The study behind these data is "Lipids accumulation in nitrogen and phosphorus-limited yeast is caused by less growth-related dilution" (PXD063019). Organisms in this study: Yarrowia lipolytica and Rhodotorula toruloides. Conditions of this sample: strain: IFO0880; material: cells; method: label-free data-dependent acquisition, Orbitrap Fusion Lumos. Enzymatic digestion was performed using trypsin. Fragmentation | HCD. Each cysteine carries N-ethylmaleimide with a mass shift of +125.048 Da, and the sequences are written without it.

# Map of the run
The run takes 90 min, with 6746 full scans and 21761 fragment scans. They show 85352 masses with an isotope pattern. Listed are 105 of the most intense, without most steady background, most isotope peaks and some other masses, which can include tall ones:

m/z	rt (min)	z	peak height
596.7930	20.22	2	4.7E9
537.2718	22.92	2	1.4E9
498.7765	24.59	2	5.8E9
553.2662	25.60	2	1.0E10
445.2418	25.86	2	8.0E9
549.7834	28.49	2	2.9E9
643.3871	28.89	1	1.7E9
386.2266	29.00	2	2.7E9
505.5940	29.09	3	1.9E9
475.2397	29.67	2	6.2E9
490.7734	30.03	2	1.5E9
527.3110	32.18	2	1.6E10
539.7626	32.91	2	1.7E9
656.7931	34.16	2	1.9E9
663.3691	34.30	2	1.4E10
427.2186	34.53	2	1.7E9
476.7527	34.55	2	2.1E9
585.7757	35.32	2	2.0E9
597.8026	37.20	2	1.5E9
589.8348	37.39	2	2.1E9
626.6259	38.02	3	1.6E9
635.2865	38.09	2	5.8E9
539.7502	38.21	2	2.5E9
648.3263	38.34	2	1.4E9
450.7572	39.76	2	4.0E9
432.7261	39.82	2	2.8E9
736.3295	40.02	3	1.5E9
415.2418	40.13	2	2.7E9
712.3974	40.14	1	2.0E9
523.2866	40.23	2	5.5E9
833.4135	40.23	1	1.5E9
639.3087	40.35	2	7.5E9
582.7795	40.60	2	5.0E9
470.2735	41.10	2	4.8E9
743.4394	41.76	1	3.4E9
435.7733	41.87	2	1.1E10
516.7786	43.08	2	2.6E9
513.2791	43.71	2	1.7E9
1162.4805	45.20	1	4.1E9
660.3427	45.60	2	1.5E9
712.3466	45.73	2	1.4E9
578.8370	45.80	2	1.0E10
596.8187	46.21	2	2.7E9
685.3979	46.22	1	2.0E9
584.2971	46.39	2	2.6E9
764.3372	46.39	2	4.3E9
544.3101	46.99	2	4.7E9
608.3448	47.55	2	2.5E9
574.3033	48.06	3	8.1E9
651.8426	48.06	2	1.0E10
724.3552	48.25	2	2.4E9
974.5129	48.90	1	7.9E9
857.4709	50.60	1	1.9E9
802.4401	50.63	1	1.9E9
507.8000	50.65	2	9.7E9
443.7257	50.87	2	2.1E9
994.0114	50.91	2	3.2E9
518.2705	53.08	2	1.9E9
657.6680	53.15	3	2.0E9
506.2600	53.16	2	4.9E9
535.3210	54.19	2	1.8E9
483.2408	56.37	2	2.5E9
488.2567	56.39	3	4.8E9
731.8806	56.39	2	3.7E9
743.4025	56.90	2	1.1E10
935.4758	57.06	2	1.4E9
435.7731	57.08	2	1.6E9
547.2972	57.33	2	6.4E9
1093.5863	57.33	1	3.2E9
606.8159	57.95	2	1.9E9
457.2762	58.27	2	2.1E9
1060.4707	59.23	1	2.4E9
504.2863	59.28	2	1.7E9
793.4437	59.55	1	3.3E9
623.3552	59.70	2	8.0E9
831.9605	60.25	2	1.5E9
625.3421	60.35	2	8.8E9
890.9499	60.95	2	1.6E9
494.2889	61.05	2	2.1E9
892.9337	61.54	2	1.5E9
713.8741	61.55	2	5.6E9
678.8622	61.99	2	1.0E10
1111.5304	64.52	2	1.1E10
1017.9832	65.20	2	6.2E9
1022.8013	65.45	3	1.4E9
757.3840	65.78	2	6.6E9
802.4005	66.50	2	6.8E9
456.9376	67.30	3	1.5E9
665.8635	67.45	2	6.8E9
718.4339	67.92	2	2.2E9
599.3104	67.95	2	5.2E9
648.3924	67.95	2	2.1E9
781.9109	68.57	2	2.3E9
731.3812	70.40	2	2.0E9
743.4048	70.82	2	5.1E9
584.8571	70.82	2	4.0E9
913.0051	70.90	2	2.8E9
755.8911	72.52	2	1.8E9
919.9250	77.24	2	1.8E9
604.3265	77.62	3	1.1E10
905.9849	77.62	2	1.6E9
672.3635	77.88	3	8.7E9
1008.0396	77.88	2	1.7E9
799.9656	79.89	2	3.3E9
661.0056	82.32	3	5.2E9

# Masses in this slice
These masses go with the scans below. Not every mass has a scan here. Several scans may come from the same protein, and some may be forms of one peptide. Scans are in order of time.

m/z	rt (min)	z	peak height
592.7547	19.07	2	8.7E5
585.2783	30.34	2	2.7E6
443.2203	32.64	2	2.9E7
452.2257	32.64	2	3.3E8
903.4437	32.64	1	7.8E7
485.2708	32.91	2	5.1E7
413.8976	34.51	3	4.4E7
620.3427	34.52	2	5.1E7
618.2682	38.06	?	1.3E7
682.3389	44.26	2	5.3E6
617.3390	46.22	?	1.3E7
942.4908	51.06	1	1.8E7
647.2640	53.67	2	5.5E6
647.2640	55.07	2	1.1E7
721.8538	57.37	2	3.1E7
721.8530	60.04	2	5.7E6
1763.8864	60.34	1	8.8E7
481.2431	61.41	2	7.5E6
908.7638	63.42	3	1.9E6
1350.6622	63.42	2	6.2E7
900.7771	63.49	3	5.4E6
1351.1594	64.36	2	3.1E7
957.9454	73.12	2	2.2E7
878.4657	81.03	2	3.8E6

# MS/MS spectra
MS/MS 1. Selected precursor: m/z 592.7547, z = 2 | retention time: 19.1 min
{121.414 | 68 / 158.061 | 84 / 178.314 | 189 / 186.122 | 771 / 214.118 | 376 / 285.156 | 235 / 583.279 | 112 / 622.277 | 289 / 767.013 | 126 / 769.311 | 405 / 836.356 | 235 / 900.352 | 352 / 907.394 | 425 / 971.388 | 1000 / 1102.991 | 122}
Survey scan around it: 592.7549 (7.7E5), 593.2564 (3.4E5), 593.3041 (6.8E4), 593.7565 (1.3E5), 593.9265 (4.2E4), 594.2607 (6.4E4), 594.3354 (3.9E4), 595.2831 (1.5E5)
Best match: NVAMM(+15.99)ADSSSR
Match probability: 0.90
Source protein: V-type proton ATPase catalytic subunit A (FGENESH: predicted gene_7.230, A0A0K3CE16)
Peak identities:
186.122: a2
214.118: b2
285.156: b3
622.277: y6
769.311: y7
836.356: y8-CH4SO
900.352: y8
907.394: y9-CH4SO
971.388: y9

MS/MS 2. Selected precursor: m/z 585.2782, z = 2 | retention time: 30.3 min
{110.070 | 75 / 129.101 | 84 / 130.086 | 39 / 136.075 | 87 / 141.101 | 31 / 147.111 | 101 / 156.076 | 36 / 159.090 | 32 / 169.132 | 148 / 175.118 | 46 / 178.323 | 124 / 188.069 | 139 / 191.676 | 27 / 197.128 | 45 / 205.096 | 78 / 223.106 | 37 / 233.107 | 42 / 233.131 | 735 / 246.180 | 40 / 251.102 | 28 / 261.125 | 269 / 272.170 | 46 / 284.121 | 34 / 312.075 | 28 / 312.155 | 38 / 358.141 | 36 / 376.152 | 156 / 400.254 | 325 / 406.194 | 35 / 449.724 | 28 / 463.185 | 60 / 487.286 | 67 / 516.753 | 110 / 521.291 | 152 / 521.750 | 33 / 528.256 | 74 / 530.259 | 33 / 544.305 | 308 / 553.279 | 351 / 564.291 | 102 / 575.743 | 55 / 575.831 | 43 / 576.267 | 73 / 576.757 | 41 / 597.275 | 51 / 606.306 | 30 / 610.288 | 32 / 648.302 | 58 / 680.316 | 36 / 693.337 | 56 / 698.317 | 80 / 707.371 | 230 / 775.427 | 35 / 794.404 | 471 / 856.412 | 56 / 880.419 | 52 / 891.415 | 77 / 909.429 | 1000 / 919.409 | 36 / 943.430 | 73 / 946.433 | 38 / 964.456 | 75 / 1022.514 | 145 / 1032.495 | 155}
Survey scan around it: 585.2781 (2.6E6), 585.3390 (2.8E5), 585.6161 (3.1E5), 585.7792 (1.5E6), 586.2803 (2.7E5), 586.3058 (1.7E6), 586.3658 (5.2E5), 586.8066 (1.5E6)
Best match: M(+15.99)LDSYGSPGVK
Match probability: 0.99
Source protein: Complex 1 LYR protein domain-containing protein (FGENESH: predicted gene_14.177, A0A0K3CU32)
Peak identities:
129.101: y1-H2O
130.086: y1-NH3
136.075: imm. Y
147.111: y1
197.128: b2-CH4SO
223.106: int. SY-CO
233.131: a2
246.180: y2
251.102: int. SY
261.125: b2
312.155: b3-CH4SO
358.141: b3-H2O
376.152: b3
400.254: y4
463.185: b4
487.286: y5
544.305: y6
553.279: parent-CH4SO++
576.267: parent-H2O++
707.371: y7
794.404: y8
891.415: y9-H2O
909.429: y9
1022.514: y10

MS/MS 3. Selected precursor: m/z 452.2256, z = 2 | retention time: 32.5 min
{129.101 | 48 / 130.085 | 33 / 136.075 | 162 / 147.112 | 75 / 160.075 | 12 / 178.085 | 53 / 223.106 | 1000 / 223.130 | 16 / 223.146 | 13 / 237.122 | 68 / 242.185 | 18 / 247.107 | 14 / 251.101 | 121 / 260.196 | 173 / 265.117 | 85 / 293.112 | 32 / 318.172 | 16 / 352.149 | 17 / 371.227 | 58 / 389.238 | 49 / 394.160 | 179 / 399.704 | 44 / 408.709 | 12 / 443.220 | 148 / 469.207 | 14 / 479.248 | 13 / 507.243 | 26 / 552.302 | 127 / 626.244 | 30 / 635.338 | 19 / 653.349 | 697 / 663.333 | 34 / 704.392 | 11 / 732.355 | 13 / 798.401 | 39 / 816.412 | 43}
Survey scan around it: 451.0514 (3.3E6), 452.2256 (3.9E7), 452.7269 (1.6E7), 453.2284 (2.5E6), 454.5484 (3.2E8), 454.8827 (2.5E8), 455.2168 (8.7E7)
Best match: SYTYEIK
Match probability: 0.99
Source protein: BY PROTMAP: gi|472586193|gb|EMS23721.1| elongation factor 3 [Rhodosporidium toruloides NP11] gi|647397721|emb|CDR40957.1| RHTO0S05e09714g1_1 [Rhodosporidium toruloides] (FGENESH: predicted gene_12.262, A0A0K3CSR9)
Peak identities:
129.101: y1-H2O
130.085: y1-NH3
136.075: imm. Y
147.112: y1
223.106: a2
237.122: int. YT-CO
242.185: y2-H2O
247.107: int. YT-H2O
251.101: b2
260.196: y2
265.117: int. YT
293.112: int. YE
318.172: y5-H2O++
352.149: b3
371.227: y3-H2O
389.238: y3
394.160: int. TYE
399.704: y6-H2O++
408.709: y6++
443.220: parent-H2O++
507.243: int. TYEI
552.302: y4
626.244: b5-H2O
635.338: y5-H2O
653.349: y5
798.401: y6-H2O
816.412: y6

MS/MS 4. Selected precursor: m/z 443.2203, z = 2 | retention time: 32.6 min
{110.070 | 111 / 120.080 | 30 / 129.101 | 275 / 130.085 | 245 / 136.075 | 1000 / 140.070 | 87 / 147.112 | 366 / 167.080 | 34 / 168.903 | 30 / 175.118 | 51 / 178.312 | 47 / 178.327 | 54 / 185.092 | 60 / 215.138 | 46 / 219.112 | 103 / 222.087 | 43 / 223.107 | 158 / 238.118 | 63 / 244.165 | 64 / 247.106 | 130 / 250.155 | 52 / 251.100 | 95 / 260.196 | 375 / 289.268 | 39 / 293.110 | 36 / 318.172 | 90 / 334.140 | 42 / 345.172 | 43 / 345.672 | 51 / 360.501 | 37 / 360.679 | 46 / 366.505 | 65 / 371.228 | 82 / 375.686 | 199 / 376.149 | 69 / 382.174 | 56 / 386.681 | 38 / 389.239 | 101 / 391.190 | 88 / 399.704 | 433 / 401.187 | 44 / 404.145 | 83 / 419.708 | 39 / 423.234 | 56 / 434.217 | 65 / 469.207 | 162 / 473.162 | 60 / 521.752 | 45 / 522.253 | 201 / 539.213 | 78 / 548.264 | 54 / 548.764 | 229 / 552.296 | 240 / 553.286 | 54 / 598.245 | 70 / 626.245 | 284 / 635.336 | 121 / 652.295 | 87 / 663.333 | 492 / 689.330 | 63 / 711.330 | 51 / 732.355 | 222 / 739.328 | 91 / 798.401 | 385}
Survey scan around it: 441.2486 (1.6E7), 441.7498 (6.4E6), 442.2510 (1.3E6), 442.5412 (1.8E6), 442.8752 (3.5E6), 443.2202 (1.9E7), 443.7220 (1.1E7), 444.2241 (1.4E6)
Against scan 3, the neutral mass is about 18.01 Da lighter. Shared peaks include that scan's b2, y1, y2, y3 and y4. Shifted by that mass, divided by the ion's charge: that scan's b3 to 334.140, y5 to 635.336, y6 to 798.401, y6++ to 399.704.
Best match: SYT(-18.01)YEIK
Match probability: 0.90
Source protein: BY PROTMAP: gi|472586193|gb|EMS23721.1| elongation factor 3 [Rhodosporidium toruloides NP11] gi|647397721|emb|CDR40957.1| RHTO0S05e09714g1_1 [Rhodosporidium toruloides] (FGENESH: predicted gene_12.262, A0A0K3CSR9)
Peak identities:
129.101: y1-H2O
130.085: y1-NH3
136.075: imm. Y
147.112: y1
219.112: int. YT(-18.01)-CO
223.107: a2
247.106: int. YT(-18.01)
251.100: b2
260.196: y2
293.110: int. YE
318.172: y5++
334.140: b3
371.228: y3-H2O
376.149: int. T(-18.01)YE
389.239: y3
391.190: y6-NH3++
399.704: y6++
434.217: parent-H2O++
539.213: int. YT(-18.01)YE
552.296: y4
598.245: a5
626.245: b5
635.336: y5
711.330: a6
739.328: b6
798.401: y6

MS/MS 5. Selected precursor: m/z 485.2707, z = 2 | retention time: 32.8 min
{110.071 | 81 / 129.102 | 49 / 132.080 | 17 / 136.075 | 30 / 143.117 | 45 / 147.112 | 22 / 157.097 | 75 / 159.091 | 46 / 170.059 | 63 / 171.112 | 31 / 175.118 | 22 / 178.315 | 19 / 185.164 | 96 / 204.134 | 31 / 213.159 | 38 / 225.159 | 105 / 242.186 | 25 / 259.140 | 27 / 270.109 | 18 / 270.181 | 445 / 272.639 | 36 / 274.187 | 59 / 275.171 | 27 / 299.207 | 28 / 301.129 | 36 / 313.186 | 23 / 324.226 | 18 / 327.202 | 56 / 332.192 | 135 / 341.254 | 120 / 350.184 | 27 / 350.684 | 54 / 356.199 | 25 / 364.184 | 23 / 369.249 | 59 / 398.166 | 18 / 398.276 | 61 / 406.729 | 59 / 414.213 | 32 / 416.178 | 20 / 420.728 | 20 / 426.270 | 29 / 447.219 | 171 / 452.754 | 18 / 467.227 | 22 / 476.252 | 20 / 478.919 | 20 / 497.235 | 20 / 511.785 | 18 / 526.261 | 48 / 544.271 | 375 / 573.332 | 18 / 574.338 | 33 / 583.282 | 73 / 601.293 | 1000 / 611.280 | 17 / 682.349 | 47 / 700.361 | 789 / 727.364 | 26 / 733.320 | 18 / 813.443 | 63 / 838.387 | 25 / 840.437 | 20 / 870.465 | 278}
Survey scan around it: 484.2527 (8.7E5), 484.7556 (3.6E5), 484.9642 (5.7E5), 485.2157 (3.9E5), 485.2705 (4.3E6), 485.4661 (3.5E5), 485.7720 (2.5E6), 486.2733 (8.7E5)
Best match: VGIVGPN(+0.98)GAGK
Match probability: 0.99
Source protein: BY PROTMAP: gi|472586193|gb|EMS23721.1| elongation factor 3 [Rhodosporidium toruloides NP11] gi|647397721|emb|CDR40957.1| RHTO0S05e09714g1_1 [Rhodosporidium toruloides] (FGENESH: predicted gene_12.262, A0A0K3CSR9)
Peak identities:
129.102: a2
143.117: int. GI-CO
147.112: y1
157.097: b2
171.112: int. GI
185.164: int. IV-CO
204.134: y2
213.159: int. IV
242.186: a3
270.109: int. GPN(+0.98)
270.181: b3
272.639: y6++
275.171: y3
327.202: int. GIVG
332.192: y4
341.254: a4
350.684: y8++
369.249: b4
398.166: int. PN(+0.98)GAG
398.276: a5
426.270: b5
447.219: y5
544.271: y6
601.293: y7
700.361: y8
813.443: y9
870.465: y10

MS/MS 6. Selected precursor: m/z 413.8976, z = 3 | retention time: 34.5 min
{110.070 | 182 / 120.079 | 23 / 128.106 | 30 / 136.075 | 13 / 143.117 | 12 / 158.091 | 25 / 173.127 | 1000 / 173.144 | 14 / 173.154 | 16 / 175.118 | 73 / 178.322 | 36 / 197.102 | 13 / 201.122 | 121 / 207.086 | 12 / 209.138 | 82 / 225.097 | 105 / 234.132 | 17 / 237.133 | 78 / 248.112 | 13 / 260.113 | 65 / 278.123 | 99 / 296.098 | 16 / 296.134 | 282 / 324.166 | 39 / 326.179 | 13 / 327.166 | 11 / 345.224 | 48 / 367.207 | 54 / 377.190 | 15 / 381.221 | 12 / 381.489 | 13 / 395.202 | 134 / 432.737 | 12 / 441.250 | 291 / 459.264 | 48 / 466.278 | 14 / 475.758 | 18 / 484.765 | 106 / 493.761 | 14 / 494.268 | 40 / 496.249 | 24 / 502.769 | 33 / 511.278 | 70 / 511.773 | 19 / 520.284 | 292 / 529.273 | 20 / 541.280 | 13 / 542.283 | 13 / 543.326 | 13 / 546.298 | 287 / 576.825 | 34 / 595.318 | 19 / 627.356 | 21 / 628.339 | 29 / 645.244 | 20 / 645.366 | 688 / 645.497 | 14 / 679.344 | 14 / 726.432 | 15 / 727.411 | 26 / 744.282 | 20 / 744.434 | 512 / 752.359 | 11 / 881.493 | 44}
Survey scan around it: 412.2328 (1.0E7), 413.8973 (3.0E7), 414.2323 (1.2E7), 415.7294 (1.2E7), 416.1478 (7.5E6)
Best match: SLASHVVSNGLR
Match probability: 0.99
Source protein: BY PROTMAP: gi|472586193|gb|EMS23721.1| elongation factor 3 [Rhodosporidium toruloides NP11] gi|647397721|emb|CDR40957.1| RHTO0S05e09714g1_1 [Rhodosporidium toruloides] (FGENESH: predicted gene_12.262, A0A0K3CSR9)
Peak identities:
110.070: imm. H
158.091: y1-NH3
173.127: a2
175.118: y1
197.102: int. SH-CO
201.122: b2
207.086: int. SH-H2O
209.138: int. HV-CO
225.097: int. SH
237.133: int. HV
278.123: int. ASH-H2O
296.134: int. ASH
324.166: int. SHV
345.224: y3
395.202: int. ASHV
432.737: y8-NH3++
441.250: y8++
459.264: y4
475.758: y9-H2O++
484.765: y9++
496.249: b5
511.278: y10-H2O++
511.773: y10-NH3++
520.284: y10++
529.273: y5-NH3
546.298: y5
576.825: y11++
595.318: b6
627.356: y6-H2O
628.339: y6-NH3
645.366: y6
727.411: y7-NH3
744.434: y7
881.493: y8

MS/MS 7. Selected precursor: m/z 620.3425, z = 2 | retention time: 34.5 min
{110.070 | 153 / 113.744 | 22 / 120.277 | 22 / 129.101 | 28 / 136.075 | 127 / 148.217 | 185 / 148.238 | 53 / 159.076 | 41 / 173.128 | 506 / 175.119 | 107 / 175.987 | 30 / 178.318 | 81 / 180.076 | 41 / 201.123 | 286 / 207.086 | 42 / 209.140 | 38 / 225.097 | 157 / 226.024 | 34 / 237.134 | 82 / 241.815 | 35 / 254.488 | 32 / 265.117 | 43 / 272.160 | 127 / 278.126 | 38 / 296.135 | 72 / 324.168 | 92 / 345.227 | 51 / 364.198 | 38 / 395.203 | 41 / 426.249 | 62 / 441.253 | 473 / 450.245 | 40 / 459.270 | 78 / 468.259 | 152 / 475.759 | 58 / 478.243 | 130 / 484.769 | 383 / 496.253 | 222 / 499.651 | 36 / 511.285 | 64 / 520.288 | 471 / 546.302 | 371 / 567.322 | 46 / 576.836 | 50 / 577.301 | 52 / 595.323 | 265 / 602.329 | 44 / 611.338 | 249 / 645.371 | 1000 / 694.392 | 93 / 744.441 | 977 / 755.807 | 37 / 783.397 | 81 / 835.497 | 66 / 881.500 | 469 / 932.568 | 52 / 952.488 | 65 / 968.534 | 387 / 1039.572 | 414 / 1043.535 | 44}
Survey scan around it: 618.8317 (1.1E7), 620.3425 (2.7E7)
The same neutral mass as scan 6, at another charge and at about the same time. Recurring here: scan 6's y5, y6, y7, y8, y8++, y9++, y10++ and y11++.
Best match: SLASHVVSNGLR
Match probability: 0.99
Source protein: BY PROTMAP: gi|472586193|gb|EMS23721.1| elongation factor 3 [Rhodosporidium toruloides NP11] gi|647397721|emb|CDR40957.1| RHTO0S05e09714g1_1 [Rhodosporidium toruloides] (FGENESH: predicted gene_12.262, A0A0K3CSR9)
Peak identities:
110.070: imm. H
159.076: int. AS
173.128: a2
175.119: y1
201.123: b2
209.140: int. HV-CO
225.097: int. SH
237.134: int. HV
272.160: b3
278.126: int. ASH-H2O
296.135: int. ASH
324.168: int. SHV
345.227: y3
395.203: int. ASHV
441.253: y8++
459.270: y4
468.259: a5
475.759: y9-H2O++
478.243: b5-H2O
484.769: y9++
496.253: b5
511.285: y10-H2O++
520.288: y10++
546.302: y5
576.836: y11++
595.323: b6
611.338: parent-H2O++
645.371: y6
694.392: b7
744.441: y7
881.500: y8
952.488: b10
968.534: y9
1039.572: y10

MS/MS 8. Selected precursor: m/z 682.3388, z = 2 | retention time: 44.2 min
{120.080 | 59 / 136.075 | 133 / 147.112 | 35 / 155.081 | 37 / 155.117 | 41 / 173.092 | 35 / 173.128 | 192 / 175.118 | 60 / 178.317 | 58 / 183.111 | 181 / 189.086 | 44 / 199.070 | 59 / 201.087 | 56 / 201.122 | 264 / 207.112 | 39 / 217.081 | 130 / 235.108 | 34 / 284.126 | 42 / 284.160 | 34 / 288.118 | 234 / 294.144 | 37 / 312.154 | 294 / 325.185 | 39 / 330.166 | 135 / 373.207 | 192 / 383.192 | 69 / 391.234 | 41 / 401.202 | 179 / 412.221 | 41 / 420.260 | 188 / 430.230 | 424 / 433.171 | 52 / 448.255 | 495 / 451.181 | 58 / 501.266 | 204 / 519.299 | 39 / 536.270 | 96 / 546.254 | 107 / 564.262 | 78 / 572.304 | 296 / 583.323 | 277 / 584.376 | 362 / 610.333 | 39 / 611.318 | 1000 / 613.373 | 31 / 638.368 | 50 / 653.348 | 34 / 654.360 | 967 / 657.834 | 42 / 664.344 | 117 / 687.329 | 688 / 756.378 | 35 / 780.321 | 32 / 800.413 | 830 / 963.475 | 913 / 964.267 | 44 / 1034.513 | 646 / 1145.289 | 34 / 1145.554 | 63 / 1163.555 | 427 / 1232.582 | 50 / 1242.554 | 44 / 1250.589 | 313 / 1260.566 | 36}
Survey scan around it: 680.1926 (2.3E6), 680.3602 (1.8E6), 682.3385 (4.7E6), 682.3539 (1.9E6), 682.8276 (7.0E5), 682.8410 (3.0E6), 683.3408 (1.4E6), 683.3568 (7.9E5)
Best match: LSEAYLDAAGPEK
Match probability: 0.99
Source protein: RBR-type E3 ubiquitin transferase (AAT19DRAFT_12997, A0A2T0AD92)
Peak identities:
136.075: imm. Y
147.112: y1
155.081: int. GP
173.092: int. EA-CO
173.128: a2
183.111: b2-H2O
189.086: int. SE-CO
199.070: int. SE-H2O
201.087: int. EA
201.122: b2
207.112: int. AY-CO
217.081: int. SE
235.108: int. AY
288.118: int. SEA
312.154: b3-H2O
330.166: b3
373.207: y3
383.192: b4-H2O
401.202: b4
412.221: y4-H2O
430.230: y4
451.181: int. SEAY
501.266: y5
536.270: a5
546.254: b5-H2O
564.262: b5
572.304: y6
687.329: y7
800.413: y8
963.475: y9
1034.513: y10
1145.554: y11-H2O
1163.555: y11
1232.582: y12-H2O
1250.589: y12

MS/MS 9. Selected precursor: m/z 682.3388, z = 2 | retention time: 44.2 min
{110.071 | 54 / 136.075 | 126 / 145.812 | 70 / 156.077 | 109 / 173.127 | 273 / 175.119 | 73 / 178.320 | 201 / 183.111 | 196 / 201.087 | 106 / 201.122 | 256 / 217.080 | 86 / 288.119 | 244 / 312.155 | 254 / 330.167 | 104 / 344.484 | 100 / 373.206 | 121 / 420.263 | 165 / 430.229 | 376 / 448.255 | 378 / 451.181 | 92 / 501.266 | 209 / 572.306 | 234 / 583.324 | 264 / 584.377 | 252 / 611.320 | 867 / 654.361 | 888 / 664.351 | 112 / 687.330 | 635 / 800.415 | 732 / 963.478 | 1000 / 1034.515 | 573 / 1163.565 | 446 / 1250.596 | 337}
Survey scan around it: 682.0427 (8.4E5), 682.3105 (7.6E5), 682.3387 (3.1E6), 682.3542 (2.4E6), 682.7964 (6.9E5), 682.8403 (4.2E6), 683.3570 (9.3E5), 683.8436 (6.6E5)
Same precursor as scan 8 and at about the same time. Recurring here: that scan's y5, y6, y7, y8, y9, y10, y11 and y12.
Best match: LSEAYLDAAGPEK
Match probability: 0.99
Source protein: RBR-type E3 ubiquitin transferase (AAT19DRAFT_12997, A0A2T0AD92)
Peak identities:
136.075: imm. Y
173.127: a2
183.111: b2-H2O
201.087: int. EA
201.122: b2
217.080: int. SE
288.119: int. SEA
312.155: b3-H2O
330.167: b3
373.206: y3
430.229: y4
451.181: int. SEAY
501.266: y5
572.306: y6
687.330: y7
800.415: y8
963.478: y9
1034.515: y10
1163.565: y11
1250.596: y12

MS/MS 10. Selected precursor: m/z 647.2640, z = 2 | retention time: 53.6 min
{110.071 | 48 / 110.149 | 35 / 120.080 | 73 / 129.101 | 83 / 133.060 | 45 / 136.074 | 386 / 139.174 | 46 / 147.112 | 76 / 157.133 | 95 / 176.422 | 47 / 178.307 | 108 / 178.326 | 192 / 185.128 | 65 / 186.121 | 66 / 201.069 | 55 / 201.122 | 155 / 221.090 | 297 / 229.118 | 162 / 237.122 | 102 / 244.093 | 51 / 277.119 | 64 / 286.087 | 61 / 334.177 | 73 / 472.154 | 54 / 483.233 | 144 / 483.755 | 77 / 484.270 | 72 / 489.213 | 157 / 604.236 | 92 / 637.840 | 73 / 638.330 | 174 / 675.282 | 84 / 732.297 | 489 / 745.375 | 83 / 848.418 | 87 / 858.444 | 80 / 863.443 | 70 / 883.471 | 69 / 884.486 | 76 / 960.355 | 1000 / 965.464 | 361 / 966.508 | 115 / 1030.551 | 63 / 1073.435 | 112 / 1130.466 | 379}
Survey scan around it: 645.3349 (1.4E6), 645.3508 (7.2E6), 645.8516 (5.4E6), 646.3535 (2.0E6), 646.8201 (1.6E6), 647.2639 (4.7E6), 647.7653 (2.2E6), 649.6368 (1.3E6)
Best match: YGICGAN(+0.98)GCGK
Match probability: 0.99
Source protein: BY PROTMAP: gi|472586193|gb|EMS23721.1| elongation factor 3 [Rhodosporidium toruloides NP11] gi|647397721|emb|CDR40957.1| RHTO0S05e09714g1_1 [Rhodosporidium toruloides] (FGENESH: predicted gene_12.262, A0A0K3CSR9)
Peak identities:
129.101: y1-H2O
136.074: imm. Y
147.112: y1
221.090: b2
244.093: int. GAN(+0.98)
286.087: int. CG
334.177: b3
489.213: y4
604.236: y5
675.282: y6
732.297: y7
960.355: y8
1073.435: y9
1130.466: y10

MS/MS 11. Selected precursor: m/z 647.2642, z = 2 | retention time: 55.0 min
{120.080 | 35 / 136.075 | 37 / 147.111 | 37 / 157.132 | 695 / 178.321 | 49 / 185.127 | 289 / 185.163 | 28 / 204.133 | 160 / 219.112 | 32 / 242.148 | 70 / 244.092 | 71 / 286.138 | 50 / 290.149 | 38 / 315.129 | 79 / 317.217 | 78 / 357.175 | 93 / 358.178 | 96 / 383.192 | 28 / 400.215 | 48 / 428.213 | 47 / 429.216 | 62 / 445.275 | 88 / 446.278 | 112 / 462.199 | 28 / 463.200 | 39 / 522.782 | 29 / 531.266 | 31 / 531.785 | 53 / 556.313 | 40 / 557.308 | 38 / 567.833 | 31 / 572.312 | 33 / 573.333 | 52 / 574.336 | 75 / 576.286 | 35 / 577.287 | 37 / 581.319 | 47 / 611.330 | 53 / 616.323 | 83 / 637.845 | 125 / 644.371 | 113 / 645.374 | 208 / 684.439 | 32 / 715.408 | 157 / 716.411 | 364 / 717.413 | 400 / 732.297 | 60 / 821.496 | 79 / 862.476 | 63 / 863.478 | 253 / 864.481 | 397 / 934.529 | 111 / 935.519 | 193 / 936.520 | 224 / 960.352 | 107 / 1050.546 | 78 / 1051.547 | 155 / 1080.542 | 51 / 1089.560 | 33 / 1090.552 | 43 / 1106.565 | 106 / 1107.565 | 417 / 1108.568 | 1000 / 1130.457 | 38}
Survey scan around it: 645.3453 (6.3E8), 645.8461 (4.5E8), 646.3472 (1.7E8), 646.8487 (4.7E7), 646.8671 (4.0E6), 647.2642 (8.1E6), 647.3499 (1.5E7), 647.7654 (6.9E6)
The same precursor as scan 10. Recurring here: scan 10's y1, y7, y8 and y10.
Best match: YGICGAN(+0.98)GCGK
Match probability: 0.55
Source protein: BY PROTMAP: gi|472586193|gb|EMS23721.1| elongation factor 3 [Rhodosporidium toruloides NP11] gi|647397721|emb|CDR40957.1| RHTO0S05e09714g1_1 [Rhodosporidium toruloides] (FGENESH: predicted gene_12.262, A0A0K3CSR9), if the peptide is right
Peak identities:
136.075: imm. Y
147.111: y1
204.133: y2
732.297: y7
960.352: y8
1130.457: y10

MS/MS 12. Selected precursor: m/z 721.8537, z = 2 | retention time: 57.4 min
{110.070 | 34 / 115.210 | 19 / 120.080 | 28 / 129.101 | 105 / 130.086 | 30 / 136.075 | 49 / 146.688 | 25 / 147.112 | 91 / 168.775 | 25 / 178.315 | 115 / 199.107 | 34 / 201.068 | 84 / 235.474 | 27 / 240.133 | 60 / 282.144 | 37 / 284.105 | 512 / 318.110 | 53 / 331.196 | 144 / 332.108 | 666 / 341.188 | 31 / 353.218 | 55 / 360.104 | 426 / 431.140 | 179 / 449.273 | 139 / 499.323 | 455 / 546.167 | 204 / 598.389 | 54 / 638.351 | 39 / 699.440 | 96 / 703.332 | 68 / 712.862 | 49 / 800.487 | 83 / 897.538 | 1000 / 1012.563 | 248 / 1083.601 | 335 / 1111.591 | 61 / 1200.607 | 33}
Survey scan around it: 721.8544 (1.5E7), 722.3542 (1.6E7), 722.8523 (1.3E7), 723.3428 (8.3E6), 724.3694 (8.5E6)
Best match: CMADPTTVPAAIK
Match probability: 0.99
Source protein: BY PROTMAP: gi|472586193|gb|EMS23721.1| elongation factor 3 [Rhodosporidium toruloides NP11] gi|647397721|emb|CDR40957.1| RHTO0S05e09714g1_1 [Rhodosporidium toruloides] (FGENESH: predicted gene_12.262, A0A0K3CSR9)
Peak identities:
129.101: y1-H2O
130.086: y1-NH3
147.112: y1
199.107: int. PT
201.068: a1
240.133: int. PAA
318.110: int. MAD
332.108: a2
353.218: int. PAAI
360.104: b2
431.140: b3
449.273: y9++
499.323: y5
546.167: b4
598.389: y6
699.440: y7
800.487: y8
897.538: y9
1012.563: y10
1083.601: y11

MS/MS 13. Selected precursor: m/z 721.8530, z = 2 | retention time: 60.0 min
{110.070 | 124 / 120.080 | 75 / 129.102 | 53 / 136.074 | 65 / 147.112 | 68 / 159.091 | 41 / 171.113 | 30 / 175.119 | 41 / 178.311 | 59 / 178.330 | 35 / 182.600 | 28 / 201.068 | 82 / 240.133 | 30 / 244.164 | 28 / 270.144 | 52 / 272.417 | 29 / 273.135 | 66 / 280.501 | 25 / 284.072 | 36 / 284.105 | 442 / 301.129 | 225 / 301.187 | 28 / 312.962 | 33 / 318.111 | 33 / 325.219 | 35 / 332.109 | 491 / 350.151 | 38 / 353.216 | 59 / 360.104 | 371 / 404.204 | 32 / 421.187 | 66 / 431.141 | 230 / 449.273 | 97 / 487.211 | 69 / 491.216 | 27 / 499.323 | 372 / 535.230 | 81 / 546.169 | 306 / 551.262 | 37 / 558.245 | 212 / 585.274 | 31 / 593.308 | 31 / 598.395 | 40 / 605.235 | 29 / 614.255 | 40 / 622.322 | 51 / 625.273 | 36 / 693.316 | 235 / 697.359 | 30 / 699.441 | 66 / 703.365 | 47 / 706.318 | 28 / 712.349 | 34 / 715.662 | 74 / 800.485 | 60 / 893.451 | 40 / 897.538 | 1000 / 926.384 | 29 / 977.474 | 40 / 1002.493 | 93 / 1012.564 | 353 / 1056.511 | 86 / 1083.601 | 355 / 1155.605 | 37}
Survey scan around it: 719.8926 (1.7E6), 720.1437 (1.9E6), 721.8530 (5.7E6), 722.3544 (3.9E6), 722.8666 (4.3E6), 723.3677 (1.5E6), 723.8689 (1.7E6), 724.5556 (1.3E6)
Same precursor as scan 12, but 3 min later. Recurring here: scan 12's y5, y6, y7, y8, y9, y9++, y10 and y11.
Best match: CMADPTTVPAAIK
Match probability: 0.99
Source protein: BY PROTMAP: gi|472586193|gb|EMS23721.1| elongation factor 3 [Rhodosporidium toruloides NP11] gi|647397721|emb|CDR40957.1| RHTO0S05e09714g1_1 [Rhodosporidium toruloides] (FGENESH: predicted gene_12.262, A0A0K3CSR9)
Peak identities:
129.102: y1-H2O
147.112: y1
201.068: a1
240.133: int. PAA
318.111: int. MAD
332.109: a2
353.216: int. PAAI
360.104: b2
431.141: b3
449.273: y9++
499.323: y5
546.169: b4
598.395: y6
699.441: y7
800.485: y8
897.538: y9
1012.564: y10
1083.601: y11

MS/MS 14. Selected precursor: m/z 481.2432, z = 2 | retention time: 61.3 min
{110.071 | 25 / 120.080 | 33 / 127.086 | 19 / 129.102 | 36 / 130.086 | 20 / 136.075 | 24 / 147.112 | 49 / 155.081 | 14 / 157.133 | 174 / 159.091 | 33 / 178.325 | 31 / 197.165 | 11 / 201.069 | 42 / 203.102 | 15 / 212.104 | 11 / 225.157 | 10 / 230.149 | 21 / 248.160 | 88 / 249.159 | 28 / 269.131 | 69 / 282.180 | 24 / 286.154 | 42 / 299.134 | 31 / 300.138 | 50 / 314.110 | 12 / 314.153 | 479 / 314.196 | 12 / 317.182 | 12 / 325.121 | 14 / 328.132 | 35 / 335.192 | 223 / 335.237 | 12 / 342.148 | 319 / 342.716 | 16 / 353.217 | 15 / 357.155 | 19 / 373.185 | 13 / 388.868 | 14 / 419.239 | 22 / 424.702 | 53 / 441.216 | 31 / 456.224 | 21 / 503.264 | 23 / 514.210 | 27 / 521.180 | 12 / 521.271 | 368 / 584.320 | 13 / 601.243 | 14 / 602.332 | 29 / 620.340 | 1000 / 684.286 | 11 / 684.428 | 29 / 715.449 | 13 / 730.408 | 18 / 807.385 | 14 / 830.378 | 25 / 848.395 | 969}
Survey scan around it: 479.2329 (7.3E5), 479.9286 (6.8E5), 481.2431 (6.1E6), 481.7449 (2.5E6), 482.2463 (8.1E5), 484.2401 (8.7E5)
Best match: LCVWSTK
Match probability: 0.99
Source protein: Quinonprotein alcohol dehydrogenase-like superfamily (AAT19DRAFT_10521, A0A2S9ZZ18)
Peak identities:
129.102: y1-H2O
130.086: y1-NH3
147.112: y1
159.091: imm. W
230.149: y2-H2O
248.160: y2
286.154: int. VW
300.138: int. CV-CO
314.153: a2
317.182: y3-H2O
328.132: int. CV
335.192: y3
342.148: b2
373.185: int. VWS
424.702: y6++
441.216: b3
503.264: y4-H2O
514.210: int. CVW
521.271: y4
601.243: int. CVWS
602.332: y5-H2O
620.340: y5
830.378: y6-H2O
848.395: y6

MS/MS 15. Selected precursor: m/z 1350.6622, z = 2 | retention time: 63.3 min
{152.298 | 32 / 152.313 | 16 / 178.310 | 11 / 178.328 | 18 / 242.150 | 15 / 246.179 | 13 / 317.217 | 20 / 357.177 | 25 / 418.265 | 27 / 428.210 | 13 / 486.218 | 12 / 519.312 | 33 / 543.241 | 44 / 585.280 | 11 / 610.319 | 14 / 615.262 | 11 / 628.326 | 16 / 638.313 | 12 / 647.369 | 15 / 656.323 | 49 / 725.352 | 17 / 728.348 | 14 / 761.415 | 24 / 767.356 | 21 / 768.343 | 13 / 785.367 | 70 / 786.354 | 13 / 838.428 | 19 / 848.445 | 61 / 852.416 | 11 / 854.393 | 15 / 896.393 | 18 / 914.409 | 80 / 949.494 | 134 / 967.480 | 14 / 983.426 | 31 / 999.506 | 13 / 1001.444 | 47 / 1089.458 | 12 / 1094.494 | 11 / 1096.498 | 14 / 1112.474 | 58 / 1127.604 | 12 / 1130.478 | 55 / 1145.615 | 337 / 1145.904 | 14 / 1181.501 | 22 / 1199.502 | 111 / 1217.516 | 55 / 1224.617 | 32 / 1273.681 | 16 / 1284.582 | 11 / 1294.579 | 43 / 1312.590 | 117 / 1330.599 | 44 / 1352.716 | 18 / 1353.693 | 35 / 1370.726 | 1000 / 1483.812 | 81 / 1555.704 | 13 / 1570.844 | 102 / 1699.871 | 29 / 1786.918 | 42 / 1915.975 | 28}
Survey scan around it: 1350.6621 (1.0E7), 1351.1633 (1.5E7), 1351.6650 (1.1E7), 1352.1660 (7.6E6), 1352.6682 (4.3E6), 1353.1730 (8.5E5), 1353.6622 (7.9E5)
Best match: ADLQDLEESESLPQPVTSNQTTAVK
Match probability: 0.99
Source protein: BY PROTMAP: gi|472585632|gb|EMS23183.1| DUF250 domain containing membrane protein [Rhodosporidium toruloides NP11] gi|647400682|emb|CDR46349.1| RHTO0S12e03532g1_1 [Rhodosporidium toruloides] (FGENESH: predicted gene_14.120, A0A0K3CM26)
Peak identities:
242.150: int. LQ
246.179: y2
317.217: y3
357.177: int. DLQ
418.265: y4
428.210: b4
486.218: int. QDLE
519.312: y5
543.241: b5
610.319: int. PQPVTS
628.326: a6
638.313: b6-H2O
647.369: y6
656.323: b6
761.415: y7
767.356: b7-H2O
768.343: b7-NH3
785.367: b7
848.445: y8
896.393: b8-H2O
914.409: b8
949.494: y9
983.426: b9-H2O
1001.444: b9
1112.474: b10-H2O
1127.604: y11-H2O
1130.478: b10
1145.615: y11
1199.502: b11-H2O
1217.516: b11
1273.681: y12
1312.590: b12-H2O
1330.599: b12
1352.716: y13-H2O
1353.693: y13-NH3
1370.726: y13
1483.812: y14
1555.704: b14
1570.844: y15
1699.871: y16
1786.918: y17
1915.975: y18

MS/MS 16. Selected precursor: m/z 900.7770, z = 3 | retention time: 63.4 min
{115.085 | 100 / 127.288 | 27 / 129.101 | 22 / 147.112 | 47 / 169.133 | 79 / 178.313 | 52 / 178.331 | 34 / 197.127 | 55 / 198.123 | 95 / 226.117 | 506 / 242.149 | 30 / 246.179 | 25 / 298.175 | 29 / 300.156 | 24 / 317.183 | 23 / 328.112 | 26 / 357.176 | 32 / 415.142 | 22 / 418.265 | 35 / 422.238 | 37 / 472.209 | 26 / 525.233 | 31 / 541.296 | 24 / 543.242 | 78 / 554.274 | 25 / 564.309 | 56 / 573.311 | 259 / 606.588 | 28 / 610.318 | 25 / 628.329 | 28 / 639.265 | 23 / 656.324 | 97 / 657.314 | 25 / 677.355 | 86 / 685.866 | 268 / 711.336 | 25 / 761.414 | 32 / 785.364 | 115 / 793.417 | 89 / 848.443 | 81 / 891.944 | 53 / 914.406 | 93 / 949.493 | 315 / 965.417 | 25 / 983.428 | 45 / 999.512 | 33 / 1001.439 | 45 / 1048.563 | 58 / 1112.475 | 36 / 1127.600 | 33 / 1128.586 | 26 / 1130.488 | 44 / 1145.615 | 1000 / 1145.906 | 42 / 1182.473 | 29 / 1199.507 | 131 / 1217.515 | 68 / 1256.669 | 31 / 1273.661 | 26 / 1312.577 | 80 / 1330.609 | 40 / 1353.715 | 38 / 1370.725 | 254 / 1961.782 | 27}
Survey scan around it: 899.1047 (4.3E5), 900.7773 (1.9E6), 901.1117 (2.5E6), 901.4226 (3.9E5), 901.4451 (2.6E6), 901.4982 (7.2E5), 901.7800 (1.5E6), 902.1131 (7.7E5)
Same neutral mass as scan 15, at another charge and at about the same time. Shared peaks include that scan's y2, y4, y7, y8, y9, y11, y12 and y13.
Best match: ADLQDLEESESLPQPVTSNQTTAVK
Match probability: 0.99
Source protein: BY PROTMAP: gi|472585632|gb|EMS23183.1| DUF250 domain containing membrane protein [Rhodosporidium toruloides NP11] gi|647400682|emb|CDR46349.1| RHTO0S12e03532g1_1 [Rhodosporidium toruloides] (FGENESH: predicted gene_14.120, A0A0K3CM26)
Peak identities:
129.101: y1-H2O
147.112: y1
169.133: int. PV-CO
197.127: int. PV
198.123: int. PQ-CO
226.117: int. PQ
242.149: int. LQ
246.179: y2
298.175: int. SLP
300.156: b3
357.176: int. DLQ
418.265: y4
422.238: int. PQPV
525.233: b5-H2O
543.242: b5
564.309: y11-H2O++
573.311: y11++
610.318: int. PQPVTS
628.329: y12-H2O++
656.324: b6
677.355: y13-NH3++
685.866: y13++
761.414: y7
785.364: b7
848.443: y8
914.406: b8
949.493: y9
983.428: b9-H2O
1001.439: b9
1048.563: y10
1112.475: b10-H2O
1127.600: y11-H2O
1128.586: y11-NH3
1130.488: b10
1145.615: y11
1199.507: b11-H2O
1217.515: b11
1273.661: y12
1312.577: b12-H2O
1330.609: b12
1370.725: y13

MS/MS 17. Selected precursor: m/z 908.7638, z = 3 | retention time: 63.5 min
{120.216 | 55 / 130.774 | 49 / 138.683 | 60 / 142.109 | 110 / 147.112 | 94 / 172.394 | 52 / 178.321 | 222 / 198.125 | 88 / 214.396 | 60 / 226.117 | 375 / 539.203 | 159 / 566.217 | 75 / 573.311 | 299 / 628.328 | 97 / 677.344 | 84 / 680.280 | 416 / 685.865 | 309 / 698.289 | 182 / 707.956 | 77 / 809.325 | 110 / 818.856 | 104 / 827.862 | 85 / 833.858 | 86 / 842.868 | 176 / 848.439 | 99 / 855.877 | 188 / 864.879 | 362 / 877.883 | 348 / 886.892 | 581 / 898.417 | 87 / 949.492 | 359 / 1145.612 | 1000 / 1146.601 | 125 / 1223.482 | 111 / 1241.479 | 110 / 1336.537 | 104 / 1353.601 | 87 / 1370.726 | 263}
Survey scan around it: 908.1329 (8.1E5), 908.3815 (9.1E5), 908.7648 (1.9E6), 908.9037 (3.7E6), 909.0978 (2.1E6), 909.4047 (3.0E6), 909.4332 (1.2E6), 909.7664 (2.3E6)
Best match: ADLQDLEESESLPQPVTSNQTTAVK and an aluminium ion in place of three protons (+23.958 Da), position not fixed by the fragments
Match probability: 0.40
Source protein: BY PROTMAP: gi|472585632|gb|EMS23183.1| DUF250 domain containing membrane protein [Rhodosporidium toruloides NP11] gi|647400682|emb|CDR46349.1| RHTO0S12e03532g1_1 [Rhodosporidium toruloides] (FGENESH: predicted gene_14.120, A0A0K3CM26), if the peptide is right
Peak identities:
147.112: y1
198.125: int. PQ-CO
226.117: int. PQ
573.311: y11++
628.328: y12-H2O++
680.280: b6
685.865: y13++
809.325: b7
848.439: y8
949.492: y9
1145.612: y11
1241.479: b11
1336.537: b12-H2O
1370.726: y13

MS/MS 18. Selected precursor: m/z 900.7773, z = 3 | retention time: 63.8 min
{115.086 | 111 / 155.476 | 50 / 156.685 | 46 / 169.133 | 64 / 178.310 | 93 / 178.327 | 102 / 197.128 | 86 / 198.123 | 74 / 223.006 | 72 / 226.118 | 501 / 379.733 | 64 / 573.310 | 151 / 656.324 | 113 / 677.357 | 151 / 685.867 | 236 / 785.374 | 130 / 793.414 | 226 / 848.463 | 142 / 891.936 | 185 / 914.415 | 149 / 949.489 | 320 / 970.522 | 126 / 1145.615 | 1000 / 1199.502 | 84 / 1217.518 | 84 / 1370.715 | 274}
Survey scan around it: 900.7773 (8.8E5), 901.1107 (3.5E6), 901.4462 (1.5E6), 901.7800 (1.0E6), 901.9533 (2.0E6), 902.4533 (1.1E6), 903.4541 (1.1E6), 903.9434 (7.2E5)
Same neutral mass as scan 15, at another charge. Recurring here: scan 15's b6, b7, b8, b11, y8, y9, y11 and y13.
Best match: ADLQDLEESESLPQPVTSNQTTAVK
Match probability: 0.90
Source protein: BY PROTMAP: gi|472585632|gb|EMS23183.1| DUF250 domain containing membrane protein [Rhodosporidium toruloides NP11] gi|647400682|emb|CDR46349.1| RHTO0S12e03532g1_1 [Rhodosporidium toruloides] (FGENESH: predicted gene_14.120, A0A0K3CM26)
Peak identities:
169.133: int. PV-CO
197.128: int. PV
198.123: int. PQ-CO
226.118: int. PQ
573.310: y11++
656.324: b6
677.357: y13-NH3++
685.867: y13++
785.374: b7
848.463: y8
914.415: b8
949.489: y9
1145.615: y11
1199.502: b11-H2O
1217.518: b11
1370.715: y13

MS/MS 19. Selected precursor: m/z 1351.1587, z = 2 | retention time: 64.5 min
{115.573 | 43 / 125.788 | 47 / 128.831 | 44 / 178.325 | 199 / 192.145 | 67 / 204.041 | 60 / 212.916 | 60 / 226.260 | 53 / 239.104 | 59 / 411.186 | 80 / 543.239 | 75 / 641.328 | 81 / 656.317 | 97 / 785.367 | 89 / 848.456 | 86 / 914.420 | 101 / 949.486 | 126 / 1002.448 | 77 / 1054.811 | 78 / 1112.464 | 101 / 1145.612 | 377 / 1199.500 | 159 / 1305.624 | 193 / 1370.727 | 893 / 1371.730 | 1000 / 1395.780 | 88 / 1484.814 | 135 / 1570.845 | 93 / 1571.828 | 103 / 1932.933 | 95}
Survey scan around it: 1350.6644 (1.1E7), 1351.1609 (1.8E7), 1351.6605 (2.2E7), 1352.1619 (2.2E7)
Best match: ADLQDLEESESLPQPVTSNQTTAVK via the M+1 peak
Match probability: 0.80
Not ruled out: ADLQDLEESESLPQ(+0.98)PVTSNQTTAVK (0.05)
Either deamidation, or the instrument picked a heavier isotope.
Source protein: BY PROTMAP: gi|472585632|gb|EMS23183.1| DUF250 domain containing membrane protein [Rhodosporidium toruloides NP11] gi|647400682|emb|CDR46349.1| RHTO0S12e03532g1_1 [Rhodosporidium toruloides] (FGENESH: predicted gene_14.120, A0A0K3CM26)
Peak identities (best match):
411.186: b4-NH3
543.239: b5
656.317: b6
785.367: b7
848.456: y8
914.420: b8
949.486: y9
1112.464: b10-H2O
1145.612: y11
1199.500: b11-H2O
1370.727: y13
1371.730: y13 M+1
1570.845: y15

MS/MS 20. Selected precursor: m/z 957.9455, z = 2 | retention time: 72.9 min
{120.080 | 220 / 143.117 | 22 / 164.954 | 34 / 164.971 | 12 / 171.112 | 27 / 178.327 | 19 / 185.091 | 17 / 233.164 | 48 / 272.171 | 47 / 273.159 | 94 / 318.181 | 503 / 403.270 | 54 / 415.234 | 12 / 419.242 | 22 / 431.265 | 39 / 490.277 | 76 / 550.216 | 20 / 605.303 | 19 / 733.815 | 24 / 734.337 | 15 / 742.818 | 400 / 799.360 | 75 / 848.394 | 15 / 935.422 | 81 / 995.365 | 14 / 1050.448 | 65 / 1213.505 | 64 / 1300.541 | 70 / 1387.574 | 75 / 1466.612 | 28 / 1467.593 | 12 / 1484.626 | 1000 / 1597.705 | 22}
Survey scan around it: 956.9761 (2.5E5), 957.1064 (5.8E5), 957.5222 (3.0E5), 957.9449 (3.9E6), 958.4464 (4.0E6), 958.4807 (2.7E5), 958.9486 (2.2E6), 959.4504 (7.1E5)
Best match: GLFIPSSYDSNEDAFPR
Match probability: 0.99
Source protein: RHTO0S13e01706g1_1 (RHTO0S_13e01706g, A0A061BBR4)
Peak identities:
120.080: imm. F
143.117: a2
171.112: b2
185.091: int. PS
272.171: y2
318.181: b3
403.270: a4
419.242: y3
431.265: b4
490.277: y4
550.216: int. PSSYD
605.303: y5
733.815: y13-H2O++
742.818: y13++
799.360: y14++
848.394: y7
935.422: y8
1050.448: y9
1213.505: y10
1300.541: y11
1387.574: y12
1466.612: y13-H2O
1467.593: y13-NH3
1484.626: y13
1597.705: y14

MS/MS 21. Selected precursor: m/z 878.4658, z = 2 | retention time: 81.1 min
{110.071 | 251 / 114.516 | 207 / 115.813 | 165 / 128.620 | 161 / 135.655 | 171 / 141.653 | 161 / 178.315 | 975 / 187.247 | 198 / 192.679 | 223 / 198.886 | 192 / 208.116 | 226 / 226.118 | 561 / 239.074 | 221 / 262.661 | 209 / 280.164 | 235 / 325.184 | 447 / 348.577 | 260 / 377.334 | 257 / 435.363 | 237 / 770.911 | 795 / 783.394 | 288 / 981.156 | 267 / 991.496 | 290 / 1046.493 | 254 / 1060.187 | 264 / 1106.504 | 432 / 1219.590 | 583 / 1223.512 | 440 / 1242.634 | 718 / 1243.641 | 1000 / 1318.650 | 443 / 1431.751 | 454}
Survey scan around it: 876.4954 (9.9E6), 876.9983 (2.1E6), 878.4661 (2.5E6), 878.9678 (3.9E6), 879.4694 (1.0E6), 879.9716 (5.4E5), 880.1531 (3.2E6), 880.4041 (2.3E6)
Best match: PQVLVLDEPTNFLDR
Match probability: 0.90
Source protein: BY PROTMAP: gi|472586193|gb|EMS23721.1| elongation factor 3 [Rhodosporidium toruloides NP11] gi|647397721|emb|CDR40957.1| RHTO0S05e09714g1_1 [Rhodosporidium toruloides] (FGENESH: predicted gene_12.262, A0A0K3CSR9)
Peak identities:
226.118: b2
325.184: b3
991.496: y8
1106.504: y9
1219.590: y10
1318.650: y11
1431.751: y12

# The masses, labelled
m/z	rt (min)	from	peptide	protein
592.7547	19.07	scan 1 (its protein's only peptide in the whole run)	NVAMM(+15.99)ADSSSR	V-type proton ATPase catalytic subunit A (A0A0K3CE16) (rests on one peptide)
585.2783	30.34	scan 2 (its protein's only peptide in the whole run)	M(+15.99)LDSYGSPGVK	Complex 1 LYR protein domain-containing protein (A0A0K3CU32) (rests on one peptide)
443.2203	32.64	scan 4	SYT(-18.01)YEIK	BY PROTMAP: gi|472586193|gb|EMS23721.1| elongation factor 3 [Rhodosporidium toruloides NP11] gi|647397721|emb|CDR40957.1| RHTO0S05e09714g1_1 [Rhodosporidium toruloides] (A0A0K3CSR9)
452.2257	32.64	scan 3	SYTYEIK	BY PROTMAP: gi|472586193|gb|EMS23721.1| elongation factor 3 [Rhodosporidium toruloides NP11] gi|647397721|emb|CDR40957.1| RHTO0S05e09714g1_1 [Rhodosporidium toruloides] (A0A0K3CSR9)
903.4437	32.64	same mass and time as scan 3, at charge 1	SYTYEIK	BY PROTMAP: gi|472586193|gb|EMS23721.1| elongation factor 3 [Rhodosporidium toruloides NP11] gi|647397721|emb|CDR40957.1| RHTO0S05e09714g1_1 [Rhodosporidium toruloides] (A0A0K3CSR9)
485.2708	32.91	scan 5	VGIVGPN(+0.98)GAGK	BY PROTMAP: gi|472586193|gb|EMS23721.1| elongation factor 3 [Rhodosporidium toruloides NP11] gi|647397721|emb|CDR40957.1| RHTO0S05e09714g1_1 [Rhodosporidium toruloides] (A0A0K3CSR9)
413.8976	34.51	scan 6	SLASHVVSNGLR	BY PROTMAP: gi|472586193|gb|EMS23721.1| elongation factor 3 [Rhodosporidium toruloides NP11] gi|647397721|emb|CDR40957.1| RHTO0S05e09714g1_1 [Rhodosporidium toruloides] (A0A0K3CSR9)
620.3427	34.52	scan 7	SLASHVVSNGLR	BY PROTMAP: gi|472586193|gb|EMS23721.1| elongation factor 3 [Rhodosporidium toruloides NP11] gi|647397721|emb|CDR40957.1| RHTO0S05e09714g1_1 [Rhodosporidium toruloides] (A0A0K3CSR9)
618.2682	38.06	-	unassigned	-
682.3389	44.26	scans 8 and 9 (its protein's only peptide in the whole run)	LSEAYLDAAGPEK	RBR-type E3 ubiquitin transferase (A0A2T0AD92) (rests on one peptide)
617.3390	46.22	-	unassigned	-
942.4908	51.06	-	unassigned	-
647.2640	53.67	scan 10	YGICGAN(+0.98)GCGK	BY PROTMAP: gi|472586193|gb|EMS23721.1| elongation factor 3 [Rhodosporidium toruloides NP11] gi|647397721|emb|CDR40957.1| RHTO0S05e09714g1_1 [Rhodosporidium toruloides] (A0A0K3CSR9)
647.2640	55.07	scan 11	YGICGAN(+0.98)GCGK (uncertain)	BY PROTMAP: gi|472586193|gb|EMS23721.1| elongation factor 3 [Rhodosporidium toruloides NP11] gi|647397721|emb|CDR40957.1| RHTO0S05e09714g1_1 [Rhodosporidium toruloides] (A0A0K3CSR9), if the peptide is right
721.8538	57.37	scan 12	CMADPTTVPAAIK	BY PROTMAP: gi|472586193|gb|EMS23721.1| elongation factor 3 [Rhodosporidium toruloides NP11] gi|647397721|emb|CDR40957.1| RHTO0S05e09714g1_1 [Rhodosporidium toruloides] (A0A0K3CSR9)
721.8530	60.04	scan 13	CMADPTTVPAAIK	BY PROTMAP: gi|472586193|gb|EMS23721.1| elongation factor 3 [Rhodosporidium toruloides NP11] gi|647397721|emb|CDR40957.1| RHTO0S05e09714g1_1 [Rhodosporidium toruloides] (A0A0K3CSR9)
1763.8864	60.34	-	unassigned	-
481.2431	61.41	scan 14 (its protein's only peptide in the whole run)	LCVWSTK	Quinonprotein alcohol dehydrogenase-like superfamily (A0A2S9ZZ18) (rests on one peptide)
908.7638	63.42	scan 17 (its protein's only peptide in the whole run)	ADLQDLEESESLPQPVTSNQTTAVK and an aluminium ion in place of three protons (+23.958 Da), position not fixed by the fragments (only a guess)	BY PROTMAP: gi|472585632|gb|EMS23183.1| DUF250 domain containing membrane protein [Rhodosporidium toruloides NP11] gi|647400682|emb|CDR46349.1| RHTO0S12e03532g1_1 [Rhodosporidium toruloides] (A0A0K3CM26), if the peptide is right (rests on one peptide)
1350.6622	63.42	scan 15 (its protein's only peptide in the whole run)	ADLQDLEESESLPQPVTSNQTTAVK	BY PROTMAP: gi|472585632|gb|EMS23183.1| DUF250 domain containing membrane protein [Rhodosporidium toruloides NP11] gi|647400682|emb|CDR46349.1| RHTO0S12e03532g1_1 [Rhodosporidium toruloides] (A0A0K3CM26) (rests on one peptide)
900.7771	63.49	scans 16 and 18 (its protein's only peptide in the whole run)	ADLQDLEESESLPQPVTSNQTTAVK	BY PROTMAP: gi|472585632|gb|EMS23183.1| DUF250 domain containing membrane protein [Rhodosporidium toruloides NP11] gi|647400682|emb|CDR46349.1| RHTO0S12e03532g1_1 [Rhodosporidium toruloides] (A0A0K3CM26) (rests on one peptide)
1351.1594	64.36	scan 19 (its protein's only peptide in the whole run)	ADLQDLEESESLPQPVTSNQTTAVK via the M+1 peak (uncertain)	BY PROTMAP: gi|472585632|gb|EMS23183.1| DUF250 domain containing membrane protein [Rhodosporidium toruloides NP11] gi|647400682|emb|CDR46349.1| RHTO0S12e03532g1_1 [Rhodosporidium toruloides] (A0A0K3CM26) (rests on one peptide)
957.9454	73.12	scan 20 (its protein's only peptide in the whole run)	GLFIPSSYDSNEDAFPR	RHTO0S13e01706g1_1 (A0A061BBR4) (rests on one peptide)
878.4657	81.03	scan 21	PQVLVLDEPTNFLDR	BY PROTMAP: gi|472586193|gb|EMS23721.1| elongation factor 3 [Rhodosporidium toruloides NP11] gi|647397721|emb|CDR40957.1| RHTO0S05e09714g1_1 [Rhodosporidium toruloides] (A0A0K3CSR9)

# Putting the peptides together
- Scans 3, 4, 5, 6, 7, 10, 12, 13 and 21: 6 peptides of BY PROTMAP: gi|472586193|gb|EMS23721.1| elongation factor 3 [Rhodosporidium toruloides NP11] gi|647397721|emb|CDR40957.1| RHTO0S05e09714g1_1 [Rhodosporidium toruloides] (FGENESH: predicted gene_12.262, A0A0K3CSR9). These scans cover residues 35-46, 224-236, 476-486, 715-725, 828-834 and 923-937 of its 1117 residues. Scan 11 may belong here too.